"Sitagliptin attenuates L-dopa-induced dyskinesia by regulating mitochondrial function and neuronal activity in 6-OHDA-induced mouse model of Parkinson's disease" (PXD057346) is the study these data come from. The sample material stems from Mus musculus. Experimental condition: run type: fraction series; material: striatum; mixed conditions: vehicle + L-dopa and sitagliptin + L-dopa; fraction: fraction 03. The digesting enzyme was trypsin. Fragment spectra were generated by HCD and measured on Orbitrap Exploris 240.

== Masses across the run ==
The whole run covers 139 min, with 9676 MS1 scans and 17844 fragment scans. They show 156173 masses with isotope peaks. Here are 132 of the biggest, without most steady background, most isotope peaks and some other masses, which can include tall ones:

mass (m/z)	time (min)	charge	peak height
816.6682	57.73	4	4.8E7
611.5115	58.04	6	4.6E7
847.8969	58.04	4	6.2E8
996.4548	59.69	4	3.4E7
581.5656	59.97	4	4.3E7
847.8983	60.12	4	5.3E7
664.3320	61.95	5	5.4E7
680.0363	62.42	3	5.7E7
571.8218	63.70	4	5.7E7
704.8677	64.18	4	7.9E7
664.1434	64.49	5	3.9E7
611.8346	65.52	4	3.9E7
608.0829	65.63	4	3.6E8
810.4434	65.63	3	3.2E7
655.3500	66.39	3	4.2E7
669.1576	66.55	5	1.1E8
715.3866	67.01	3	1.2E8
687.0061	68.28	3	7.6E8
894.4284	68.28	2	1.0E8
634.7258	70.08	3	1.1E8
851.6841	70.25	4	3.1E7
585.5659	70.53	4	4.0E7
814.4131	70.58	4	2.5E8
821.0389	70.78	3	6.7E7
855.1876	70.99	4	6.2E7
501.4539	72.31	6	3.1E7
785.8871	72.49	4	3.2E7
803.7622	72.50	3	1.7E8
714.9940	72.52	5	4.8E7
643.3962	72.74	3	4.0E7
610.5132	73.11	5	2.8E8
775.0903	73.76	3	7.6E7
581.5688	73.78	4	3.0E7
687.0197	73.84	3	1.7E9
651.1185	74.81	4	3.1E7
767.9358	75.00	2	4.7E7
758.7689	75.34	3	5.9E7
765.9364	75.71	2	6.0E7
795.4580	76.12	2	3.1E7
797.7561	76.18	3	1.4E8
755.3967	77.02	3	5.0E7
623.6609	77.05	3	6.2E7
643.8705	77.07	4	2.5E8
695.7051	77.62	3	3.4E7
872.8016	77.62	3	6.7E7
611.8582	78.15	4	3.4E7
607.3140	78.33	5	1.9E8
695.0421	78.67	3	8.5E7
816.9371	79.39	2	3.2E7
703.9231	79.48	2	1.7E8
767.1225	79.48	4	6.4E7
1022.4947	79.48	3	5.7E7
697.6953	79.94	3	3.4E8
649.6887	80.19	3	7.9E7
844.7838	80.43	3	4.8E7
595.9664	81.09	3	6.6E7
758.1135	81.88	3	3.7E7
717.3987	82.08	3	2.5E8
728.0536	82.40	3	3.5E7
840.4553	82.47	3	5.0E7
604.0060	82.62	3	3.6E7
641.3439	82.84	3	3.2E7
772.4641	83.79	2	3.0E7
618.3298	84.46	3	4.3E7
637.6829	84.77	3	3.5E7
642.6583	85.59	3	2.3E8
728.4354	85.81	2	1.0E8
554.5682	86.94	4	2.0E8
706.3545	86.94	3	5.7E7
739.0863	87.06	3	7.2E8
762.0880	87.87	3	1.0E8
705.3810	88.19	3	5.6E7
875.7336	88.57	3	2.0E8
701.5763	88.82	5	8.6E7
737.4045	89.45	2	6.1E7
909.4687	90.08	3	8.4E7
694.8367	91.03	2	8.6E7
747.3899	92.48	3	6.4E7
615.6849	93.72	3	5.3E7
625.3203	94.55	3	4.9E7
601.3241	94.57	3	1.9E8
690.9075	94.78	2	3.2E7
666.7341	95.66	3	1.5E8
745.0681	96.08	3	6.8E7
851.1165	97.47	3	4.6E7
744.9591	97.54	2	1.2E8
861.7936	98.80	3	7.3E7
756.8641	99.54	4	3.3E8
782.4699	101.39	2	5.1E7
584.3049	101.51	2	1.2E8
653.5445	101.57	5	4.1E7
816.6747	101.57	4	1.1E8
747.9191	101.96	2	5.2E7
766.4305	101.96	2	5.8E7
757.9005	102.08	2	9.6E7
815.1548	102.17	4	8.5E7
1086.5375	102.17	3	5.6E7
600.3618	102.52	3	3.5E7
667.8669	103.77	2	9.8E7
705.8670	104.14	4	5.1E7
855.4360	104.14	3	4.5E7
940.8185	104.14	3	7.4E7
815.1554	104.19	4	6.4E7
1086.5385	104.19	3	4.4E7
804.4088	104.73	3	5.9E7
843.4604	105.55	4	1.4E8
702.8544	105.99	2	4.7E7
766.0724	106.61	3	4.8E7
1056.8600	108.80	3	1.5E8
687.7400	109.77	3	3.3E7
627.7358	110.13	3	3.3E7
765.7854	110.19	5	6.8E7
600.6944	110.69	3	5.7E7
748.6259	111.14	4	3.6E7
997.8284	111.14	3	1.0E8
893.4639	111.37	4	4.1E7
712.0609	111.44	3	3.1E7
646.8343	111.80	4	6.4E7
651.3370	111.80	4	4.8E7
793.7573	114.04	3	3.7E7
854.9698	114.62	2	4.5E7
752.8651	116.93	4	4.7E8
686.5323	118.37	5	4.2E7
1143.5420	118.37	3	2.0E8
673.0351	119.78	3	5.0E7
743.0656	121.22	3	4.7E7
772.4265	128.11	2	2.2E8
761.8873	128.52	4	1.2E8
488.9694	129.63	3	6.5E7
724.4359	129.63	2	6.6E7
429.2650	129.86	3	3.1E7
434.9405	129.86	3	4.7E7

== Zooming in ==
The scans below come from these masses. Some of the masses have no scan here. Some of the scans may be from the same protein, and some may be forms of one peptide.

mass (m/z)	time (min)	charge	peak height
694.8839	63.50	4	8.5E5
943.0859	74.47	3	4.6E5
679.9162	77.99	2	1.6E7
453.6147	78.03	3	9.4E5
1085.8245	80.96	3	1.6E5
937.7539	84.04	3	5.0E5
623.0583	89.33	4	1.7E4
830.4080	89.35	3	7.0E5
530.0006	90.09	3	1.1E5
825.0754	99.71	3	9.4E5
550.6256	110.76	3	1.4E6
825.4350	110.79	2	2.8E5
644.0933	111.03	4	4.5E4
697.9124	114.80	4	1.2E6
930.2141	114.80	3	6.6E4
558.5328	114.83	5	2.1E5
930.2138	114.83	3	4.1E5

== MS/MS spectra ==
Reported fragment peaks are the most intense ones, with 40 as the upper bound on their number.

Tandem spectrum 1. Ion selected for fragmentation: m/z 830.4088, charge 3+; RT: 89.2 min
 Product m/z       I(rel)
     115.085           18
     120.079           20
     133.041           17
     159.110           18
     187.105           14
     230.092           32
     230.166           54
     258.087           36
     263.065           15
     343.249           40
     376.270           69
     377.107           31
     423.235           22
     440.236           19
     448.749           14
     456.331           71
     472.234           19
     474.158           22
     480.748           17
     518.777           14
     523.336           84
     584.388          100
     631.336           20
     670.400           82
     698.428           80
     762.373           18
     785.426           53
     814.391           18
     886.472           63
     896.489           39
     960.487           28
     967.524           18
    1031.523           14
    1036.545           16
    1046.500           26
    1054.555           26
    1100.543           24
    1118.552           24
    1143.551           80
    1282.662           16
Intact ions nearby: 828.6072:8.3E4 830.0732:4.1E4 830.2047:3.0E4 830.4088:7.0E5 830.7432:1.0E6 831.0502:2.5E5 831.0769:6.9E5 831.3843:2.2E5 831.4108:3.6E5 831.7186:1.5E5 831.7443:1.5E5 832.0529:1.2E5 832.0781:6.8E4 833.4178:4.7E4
What each peak is: {"y1": 376.270, "y2": 523.336, "y3": 670.400, "y4": 785.426, "y5": 886.472, "y6": 1046.500, "y7": 1143.551, "b1": 343.249, "b2": 456.331, "b3": 584.388, "b4": 698.428, "b6": 960.487, "b7": 1031.523, "b8": 1118.552, "b6-CH4SO": 896.489, "b7-CH4SO": 967.524, "b8-CH4SO": 1054.555, "b8-H2O": 1100.543, "b10-CH4SO": 1282.662, "internal-SV-CO": 159.110, "internal-SV": 187.105, "internal-PC[Carbamidomethyl]-CO": 230.092, "internal-PC[Carbamidomethyl]": 258.087, "internal-M[Oxidation]D": 263.065, "internal-NM[Oxidation]D": 377.107, "internal-PC[Carbamidomethyl]TD": 474.158, "imm. F": 120.079, "imm. C(cam)": 133.041, "whole tag": 230.166}
Proposed peptide: [TMT6plex]-LIQNM[Oxidation]DASVEPC[Carbamidomethyl]TDFFK[TMT6plex]
Confidence in the match: 99%
Not ruled out: none

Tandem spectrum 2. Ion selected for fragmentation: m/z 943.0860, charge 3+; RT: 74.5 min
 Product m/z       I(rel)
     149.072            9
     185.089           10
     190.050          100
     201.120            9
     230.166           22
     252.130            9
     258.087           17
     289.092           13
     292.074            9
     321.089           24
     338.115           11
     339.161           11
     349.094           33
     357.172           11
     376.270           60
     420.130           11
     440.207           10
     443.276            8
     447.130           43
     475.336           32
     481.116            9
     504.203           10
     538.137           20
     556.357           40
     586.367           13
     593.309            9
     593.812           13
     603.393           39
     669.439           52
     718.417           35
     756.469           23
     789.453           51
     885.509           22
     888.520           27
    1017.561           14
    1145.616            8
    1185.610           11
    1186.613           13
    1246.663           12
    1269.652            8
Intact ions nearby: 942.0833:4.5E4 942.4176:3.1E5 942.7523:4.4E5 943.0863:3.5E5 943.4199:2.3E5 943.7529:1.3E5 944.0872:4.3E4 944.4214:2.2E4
What each peak is: {"y1": 376.270, "y2": 475.336, "y3": 603.393, "y4": 718.417, "y5": 789.453, "y6": 888.520, "y7": 1017.561, "y8": 1145.616, "y9": 1246.663, "b1": 190.050, "b2": 321.089, "b3": 481.116, "b4": 538.137, "y3-NH3": 586.367, "internal-PS": 185.089, "internal-C[Carbamidomethyl]GA": 289.092, "internal-MC[Carbamidomethyl]": 292.074, "internal-QEV-H2O": 339.161, "internal-MC[Carbamidomethyl]G": 349.094, "internal-QEV": 357.172, "internal-MC[Carbamidomethyl]GA": 420.130, "internal-PSATM[Oxidation]": 504.203, "whole tag": 230.166}
Proposed peptide: [Acetyl]-M[Oxidation]MC[Carbamidomethyl]GAPSATM[Oxidation]PATAETQEVADQVK[TMT6plex]
Confidence in the match: 95%
Not ruled out: [Acetyl]-MM[Oxidation]C[Carbamidomethyl]GAPSATM[Oxidation]PATAETQEVADQVK[TMT6plex] (prob. 5%)

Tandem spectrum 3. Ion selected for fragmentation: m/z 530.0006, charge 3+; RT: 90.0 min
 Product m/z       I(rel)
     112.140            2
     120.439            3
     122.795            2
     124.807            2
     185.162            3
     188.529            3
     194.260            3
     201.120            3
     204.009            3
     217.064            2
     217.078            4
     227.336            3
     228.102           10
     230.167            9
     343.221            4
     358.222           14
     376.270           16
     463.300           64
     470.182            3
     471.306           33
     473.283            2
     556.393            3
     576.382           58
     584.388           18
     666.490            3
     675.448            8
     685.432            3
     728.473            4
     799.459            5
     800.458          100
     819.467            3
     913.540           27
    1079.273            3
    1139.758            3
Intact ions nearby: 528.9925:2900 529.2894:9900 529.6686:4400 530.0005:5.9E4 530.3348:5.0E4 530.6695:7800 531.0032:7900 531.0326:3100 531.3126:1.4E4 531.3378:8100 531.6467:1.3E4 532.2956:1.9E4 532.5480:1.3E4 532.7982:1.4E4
What each peak is: {"y1": 376.270, "y2": 463.300, "y3": 576.382, "y4": 675.448, "b1": 358.222, "b2": 471.306, "b3": 584.388, "b4": 685.432, "b5": 800.458, "b6": 913.540, "a3": 556.393, "internal-IS": 201.120, "internal-TD": 217.078, "whole tag": 230.167}
Proposed peptide: [TMT6plex]-QLITDLVISK[TMT6plex]
Confidence in the match: 99%
Not ruled out: none

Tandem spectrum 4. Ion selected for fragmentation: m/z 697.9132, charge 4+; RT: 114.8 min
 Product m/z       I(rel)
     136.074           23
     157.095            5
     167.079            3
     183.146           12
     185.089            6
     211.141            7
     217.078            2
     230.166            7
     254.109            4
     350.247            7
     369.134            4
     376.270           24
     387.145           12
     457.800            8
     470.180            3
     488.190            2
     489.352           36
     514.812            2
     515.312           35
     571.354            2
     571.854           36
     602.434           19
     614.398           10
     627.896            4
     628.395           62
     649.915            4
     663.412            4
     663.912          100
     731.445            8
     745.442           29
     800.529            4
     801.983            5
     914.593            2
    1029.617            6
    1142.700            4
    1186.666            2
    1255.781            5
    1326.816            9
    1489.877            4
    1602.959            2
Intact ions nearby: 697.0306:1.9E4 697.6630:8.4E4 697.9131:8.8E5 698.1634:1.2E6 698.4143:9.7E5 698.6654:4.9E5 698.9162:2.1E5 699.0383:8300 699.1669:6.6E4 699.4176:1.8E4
What each peak is: {"y1": 376.270, "y2": 489.352, "y3": 602.434, "y4++": 350.247, "y5": 800.529, "y9": 1186.666, "b4": 914.593, "b4++": 457.800, "b5": 1029.617, "b5++": 515.312, "b6": 1142.700, "b6++": 571.854, "b7": 1255.781, "b7++": 628.395, "b8": 1326.816, "b8++": 663.912, "b9": 1489.877, "b9++": 745.442, "b10": 1602.959, "b10++": 801.983, "internal-PS-CO": 157.095, "internal-PS-H2O": 167.079, "internal-LP-CO": 183.146, "internal-PS": 185.089, "internal-LP": 211.141, "internal-DT": 217.078, "internal-PSSD": 387.145, "internal-PSSDT": 488.190, "imm. Y": 136.074, "whole tag": 230.166}
Proposed peptide: [TMT6plex]-VK[TMT6plex]LDDLLAYLPSSDTPLLK[TMT6plex]
Confidence in the match: 99%
Not ruled out: none

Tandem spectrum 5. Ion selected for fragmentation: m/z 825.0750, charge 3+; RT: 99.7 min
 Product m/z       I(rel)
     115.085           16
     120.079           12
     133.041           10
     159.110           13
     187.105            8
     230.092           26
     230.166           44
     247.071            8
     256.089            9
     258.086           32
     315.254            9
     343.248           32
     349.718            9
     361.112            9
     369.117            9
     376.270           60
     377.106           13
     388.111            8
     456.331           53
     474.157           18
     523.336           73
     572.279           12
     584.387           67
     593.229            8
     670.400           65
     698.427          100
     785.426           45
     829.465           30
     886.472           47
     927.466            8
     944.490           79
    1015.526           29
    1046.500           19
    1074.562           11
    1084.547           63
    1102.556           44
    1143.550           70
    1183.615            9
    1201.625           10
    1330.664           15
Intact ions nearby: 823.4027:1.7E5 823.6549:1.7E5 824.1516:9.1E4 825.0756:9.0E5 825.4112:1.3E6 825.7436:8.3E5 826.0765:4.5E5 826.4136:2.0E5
Compared with scan 1, the neutral mass is about 16.00 Da lighter. The peaks in common include that scan's b4, y1, y2, y3, y4, y5, y6 and y7. Shifted by that mass: that scan's b6 to 944.490, b7 to 1015.526, b8 to 1102.556.
What each peak is: {"y1": 376.270, "y2": 523.336, "y3": 670.400, "y4": 785.426, "y5": 886.472, "y6": 1046.500, "y7": 1143.550, "y7++": 572.279, "b1": 343.248, "b2": 456.331, "b3": 584.387, "b4": 698.427, "b5": 829.465, "b6": 944.490, "b7": 1015.526, "b8": 1102.556, "b9": 1201.625, "b10": 1330.664, "b6-NH3": 927.466, "b8-H2O": 1084.547, "b9-H2O": 1183.615, "a1": 315.254, "a8": 1074.562, "internal-SV-CO": 159.110, "internal-SV": 187.105, "internal-PC[Carbamidomethyl]-CO": 230.092, "internal-MD": 247.071, "internal-PC[Carbamidomethyl]": 258.086, "internal-NMD": 361.112, "internal-C[Carbamidomethyl]TD": 377.106, "internal-PC[Carbamidomethyl]TD": 474.157, "imm. F": 120.079, "imm. C(cam)": 133.041, "whole tag": 230.166}
Proposed peptide: [TMT6plex]-LIQNMDASVEPC[Carbamidomethyl]TDFFK[TMT6plex]
Confidence in the match: 99%
Not ruled out: none

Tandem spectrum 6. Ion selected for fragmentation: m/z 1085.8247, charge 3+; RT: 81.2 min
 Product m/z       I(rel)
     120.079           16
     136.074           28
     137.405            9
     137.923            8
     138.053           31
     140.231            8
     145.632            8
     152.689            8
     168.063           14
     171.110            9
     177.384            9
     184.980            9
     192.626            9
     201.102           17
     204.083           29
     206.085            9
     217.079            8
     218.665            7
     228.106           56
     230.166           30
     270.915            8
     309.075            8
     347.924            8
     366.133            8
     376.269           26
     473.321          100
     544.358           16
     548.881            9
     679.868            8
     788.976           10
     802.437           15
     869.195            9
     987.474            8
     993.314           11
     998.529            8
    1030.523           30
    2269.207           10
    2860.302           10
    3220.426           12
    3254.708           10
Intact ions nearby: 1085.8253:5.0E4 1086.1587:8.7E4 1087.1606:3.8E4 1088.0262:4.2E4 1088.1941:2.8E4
What each peak is: no assignments
Proposed peptide: none found

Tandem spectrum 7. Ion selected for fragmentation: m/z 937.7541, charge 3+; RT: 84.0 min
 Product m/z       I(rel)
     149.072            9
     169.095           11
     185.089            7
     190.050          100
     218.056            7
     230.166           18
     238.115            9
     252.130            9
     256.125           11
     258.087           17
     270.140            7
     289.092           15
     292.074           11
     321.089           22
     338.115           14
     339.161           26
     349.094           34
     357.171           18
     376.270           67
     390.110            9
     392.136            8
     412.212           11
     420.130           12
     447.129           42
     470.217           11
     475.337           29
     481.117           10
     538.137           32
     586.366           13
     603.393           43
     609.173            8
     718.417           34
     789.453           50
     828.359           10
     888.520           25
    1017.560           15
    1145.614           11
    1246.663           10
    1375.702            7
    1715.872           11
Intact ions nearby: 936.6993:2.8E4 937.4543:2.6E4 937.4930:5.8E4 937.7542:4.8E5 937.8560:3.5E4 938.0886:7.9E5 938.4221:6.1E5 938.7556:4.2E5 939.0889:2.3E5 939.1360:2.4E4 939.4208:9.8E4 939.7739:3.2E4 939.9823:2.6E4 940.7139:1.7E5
Compared with scan 2, this peptide measures about 16.00 Da lighter. The peaks in common include that scan's y2, y3, y4, y5, y6, y7, y8 and y9.
What each peak is: {"y1": 376.270, "y2": 475.337, "y3": 603.393, "y4": 718.417, "y5": 789.453, "y6": 888.520, "y7": 1017.560, "y8": 1145.614, "y9": 1246.663, "y10": 1375.702, "y14": 1715.872, "b1": 190.050, "b2": 321.089, "b3": 481.117, "b4": 538.137, "b5": 609.173, "y3-NH3": 586.366, "internal-AP": 169.095, "internal-PS": 185.089, "internal-C[Carbamidomethyl]G": 218.056, "internal-APS-H2O": 238.115, "internal-PAT-H2O": 252.130, "internal-APS": 256.125, "internal-PAT": 270.140, "internal-C[Carbamidomethyl]GA": 289.092, "internal-MC[Carbamidomethyl]": 292.074, "internal-QEV-H2O": 339.161, "internal-MC[Carbamidomethyl]G": 349.094, "internal-QEV": 357.171, "internal-MC[Carbamidomethyl]GA": 420.130, "internal-PATAE": 470.217, "whole tag": 230.166}
Proposed peptide: [Acetyl]-M[Oxidation]MC[Carbamidomethyl]GAPSATMPATAETQEVADQVK[TMT6plex]
Confidence in the match: 95%
Not ruled out: none

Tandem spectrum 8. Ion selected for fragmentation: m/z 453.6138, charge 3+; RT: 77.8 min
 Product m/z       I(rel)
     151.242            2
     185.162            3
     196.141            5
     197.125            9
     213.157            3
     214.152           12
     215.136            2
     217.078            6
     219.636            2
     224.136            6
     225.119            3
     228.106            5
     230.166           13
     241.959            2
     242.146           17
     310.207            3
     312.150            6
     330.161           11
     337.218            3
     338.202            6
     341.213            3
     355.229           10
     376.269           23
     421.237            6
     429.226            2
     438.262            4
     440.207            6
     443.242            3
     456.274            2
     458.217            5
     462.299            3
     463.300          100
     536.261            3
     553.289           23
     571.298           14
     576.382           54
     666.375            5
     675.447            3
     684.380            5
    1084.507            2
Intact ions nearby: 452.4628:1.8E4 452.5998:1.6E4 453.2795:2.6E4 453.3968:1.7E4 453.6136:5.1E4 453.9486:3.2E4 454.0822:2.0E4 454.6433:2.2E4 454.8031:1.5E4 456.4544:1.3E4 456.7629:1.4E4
Against scan 3, the neutral mass is about 229.16 Da lighter. The peaks in common include that scan's y1, y2, y3 and y4. Moved by the same mass: scan 3's b2 to 242.146, b3 to 355.229, b4 to 456.274, b5 to 571.298, b6 to 684.380.
What each peak is: {"y1": 376.269, "y2": 463.300, "y3": 576.382, "y4": 675.447, "b2": 242.146, "b3": 355.229, "b4": 456.274, "b5": 571.298, "b6": 684.380, "b2-H2O": 224.136, "b2-NH3": 225.119, "b3-H2O": 337.218, "b3-NH3": 338.202, "b4-H2O": 438.262, "b5-H2O": 553.289, "b6-H2O": 666.375, "a2": 214.152, "internal-LV-CO": 185.162, "internal-IT-H2O": 197.125, "internal-LV": 213.157, "internal-IT": 215.136, "internal-TD": 217.078, "internal-ITD-H2O": 312.150, "internal-ITD": 330.161, "internal-TDLV": 429.226, "internal-LITD": 443.242, "whole tag": 230.166}
Proposed peptide: QLITDLVISK[TMT6plex]
Confidence in the match: 99%
Not ruled out: none

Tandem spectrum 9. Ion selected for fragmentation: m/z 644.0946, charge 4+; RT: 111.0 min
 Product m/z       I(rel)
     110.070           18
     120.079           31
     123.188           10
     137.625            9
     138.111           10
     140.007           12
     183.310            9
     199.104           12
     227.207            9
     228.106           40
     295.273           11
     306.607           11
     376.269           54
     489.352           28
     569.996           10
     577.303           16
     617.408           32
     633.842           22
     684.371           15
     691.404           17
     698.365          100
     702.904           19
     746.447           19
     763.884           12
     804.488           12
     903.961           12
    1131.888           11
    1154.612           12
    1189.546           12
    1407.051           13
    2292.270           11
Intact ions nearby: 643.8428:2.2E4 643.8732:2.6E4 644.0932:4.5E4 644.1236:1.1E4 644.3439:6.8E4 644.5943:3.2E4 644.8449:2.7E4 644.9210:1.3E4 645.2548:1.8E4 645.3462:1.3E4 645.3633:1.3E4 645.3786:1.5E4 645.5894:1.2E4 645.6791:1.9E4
What each peak is: {"y1": 376.269, "y2": 489.352, "y4": 617.408, "y5": 746.447, "b8++": 577.303, "b9++": 633.842, "b10++": 698.365, "b11++": 763.884, "imm. F": 120.079}
Proposed peptide: [TMT6plex]-SREFIGSFLEMFGPEGALK[TMT6plex]
Confidence in the match: 90%
Not ruled out: none

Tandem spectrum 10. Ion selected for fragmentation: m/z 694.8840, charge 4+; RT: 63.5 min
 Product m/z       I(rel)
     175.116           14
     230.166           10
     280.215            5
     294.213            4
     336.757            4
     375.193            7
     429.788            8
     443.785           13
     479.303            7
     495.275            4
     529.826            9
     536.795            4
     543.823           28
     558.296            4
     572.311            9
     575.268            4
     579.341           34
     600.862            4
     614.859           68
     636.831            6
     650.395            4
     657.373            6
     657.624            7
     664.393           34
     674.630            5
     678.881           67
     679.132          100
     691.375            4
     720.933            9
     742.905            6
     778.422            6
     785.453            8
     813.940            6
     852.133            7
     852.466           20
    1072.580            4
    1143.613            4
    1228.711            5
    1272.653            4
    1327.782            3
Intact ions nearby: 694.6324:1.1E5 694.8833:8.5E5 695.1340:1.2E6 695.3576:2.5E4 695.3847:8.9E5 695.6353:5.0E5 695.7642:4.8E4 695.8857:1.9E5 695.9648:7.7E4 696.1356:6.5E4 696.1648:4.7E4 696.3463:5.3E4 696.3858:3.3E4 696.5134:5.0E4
What each peak is: {"y1": 175.116, "y3": 375.193, "y5": 575.268, "y7++": 495.275, "b1++": 294.213, "b4++": 443.785, "b5++": 479.303, "b6++": 543.823, "b7++": 579.341, "b8": 1228.711, "b8++": 614.859, "b9": 1327.782, "b9++": 664.393, "b10++": 720.933, "b11++": 785.453, "y8-CH4SO": 1072.580, "y9-CH4SO": 1143.613, "y10-CH4SO": 1272.653, "precursor-CH4SO++++": 678.881, "whole tag": 230.166, "precursor-CH4SO++++ isotope": 679.132}
Proposed peptide: [TMT6plex]-K[TMT6plex]IGEAEAAVIEAM[Oxidation]GK[TMT6plex]AEAER
Confidence in the match: 99%
Not ruled out: none

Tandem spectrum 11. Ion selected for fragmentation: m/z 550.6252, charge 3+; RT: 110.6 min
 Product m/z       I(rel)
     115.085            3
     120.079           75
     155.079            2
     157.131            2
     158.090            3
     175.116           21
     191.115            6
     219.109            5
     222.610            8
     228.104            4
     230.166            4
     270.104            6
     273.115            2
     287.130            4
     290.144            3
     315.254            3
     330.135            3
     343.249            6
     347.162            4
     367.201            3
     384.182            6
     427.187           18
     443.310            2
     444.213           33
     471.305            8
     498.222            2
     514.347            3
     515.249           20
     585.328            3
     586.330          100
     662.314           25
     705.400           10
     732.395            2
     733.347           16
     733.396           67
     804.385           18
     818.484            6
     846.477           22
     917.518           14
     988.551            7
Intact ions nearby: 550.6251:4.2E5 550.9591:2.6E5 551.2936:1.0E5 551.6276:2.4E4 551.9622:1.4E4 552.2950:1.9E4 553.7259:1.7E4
What each peak is: {"y1": 175.116, "y2": 290.144, "y3": 347.162, "y4": 444.213, "y4++": 222.610, "y5": 515.249, "y6": 662.314, "y7": 733.347, "y8": 804.385, "b1": 343.249, "b2": 471.305, "b3": 586.330, "b4": 733.396, "b5": 846.477, "b6": 917.518, "b7": 988.551, "y1-NH3": 158.090, "y2-NH3": 273.115, "y3-NH3": 330.135, "y4-NH3": 427.187, "y5-NH3": 498.222, "a1": 315.254, "a2": 443.310, "a4": 705.400, "a5": 818.484, "internal-PG": 155.079, "internal-AF-CO": 191.115, "internal-AF": 219.109, "internal-PGD": 270.104, "imm. F": 120.079, "whole tag": 230.166}
Proposed peptide: [TMT6plex]-LQDFLAAFAPGDR
Confidence in the match: 99%
Not ruled out: none

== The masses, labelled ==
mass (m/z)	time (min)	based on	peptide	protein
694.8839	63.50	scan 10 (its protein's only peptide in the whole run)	[TMT6plex]-K[TMT6plex]IGEAEAAVIEAM[Oxidation]GK[TMT6plex]AEAER	Flot2 (rests on one peptide)
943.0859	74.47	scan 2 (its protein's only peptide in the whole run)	[Acetyl]-M[Oxidation]MC[Carbamidomethyl]GAPSATM[Oxidation]PATAETQEVADQVK[TMT6plex] (site uncertain)	Cstb (rests on one peptide)
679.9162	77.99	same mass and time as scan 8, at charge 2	QLITDLVISK[TMT6plex]	Syn2
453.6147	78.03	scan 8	QLITDLVISK[TMT6plex]	Syn2
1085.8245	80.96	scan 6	unknown	-
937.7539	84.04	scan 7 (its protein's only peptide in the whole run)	[Acetyl]-M[Oxidation]MC[Carbamidomethyl]GAPSATMPATAETQEVADQVK[TMT6plex]	Cstb (rests on one peptide)
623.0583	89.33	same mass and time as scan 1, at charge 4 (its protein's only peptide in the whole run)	[TMT6plex]-LIQNM[Oxidation]DASVEPC[Carbamidomethyl]TDFFK[TMT6plex]	Mme (rests on one peptide)
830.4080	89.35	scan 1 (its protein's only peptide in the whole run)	[TMT6plex]-LIQNM[Oxidation]DASVEPC[Carbamidomethyl]TDFFK[TMT6plex]	Mme (rests on one peptide)
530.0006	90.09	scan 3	[TMT6plex]-QLITDLVISK[TMT6plex]	Syn2
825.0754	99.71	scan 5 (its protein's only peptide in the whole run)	[TMT6plex]-LIQNMDASVEPC[Carbamidomethyl]TDFFK[TMT6plex]	Mme (rests on one peptide)
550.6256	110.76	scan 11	[TMT6plex]-LQDFLAAFAPGDR	Mast3
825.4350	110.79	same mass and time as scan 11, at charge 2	[TMT6plex]-LQDFLAAFAPGDR	Mast3
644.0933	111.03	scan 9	[TMT6plex]-SREFIGSFLEMFGPEGALK[TMT6plex]	Pcyt1a
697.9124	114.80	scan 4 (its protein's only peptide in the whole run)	[TMT6plex]-VK[TMT6plex]LDDLLAYLPSSDTPLLK[TMT6plex]	Cog1 (rests on one peptide)
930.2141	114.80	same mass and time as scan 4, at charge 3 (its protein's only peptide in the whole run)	[TMT6plex]-VK[TMT6plex]LDDLLAYLPSSDTPLLK[TMT6plex]	Cog1 (rests on one peptide)
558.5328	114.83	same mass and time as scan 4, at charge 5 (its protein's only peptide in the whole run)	[TMT6plex]-VK[TMT6plex]LDDLLAYLPSSDTPLLK[TMT6plex]	Cog1 (rests on one peptide)
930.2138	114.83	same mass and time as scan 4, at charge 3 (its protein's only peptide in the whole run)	[TMT6plex]-VK[TMT6plex]LDDLLAYLPSSDTPLLK[TMT6plex]	Cog1 (rests on one peptide)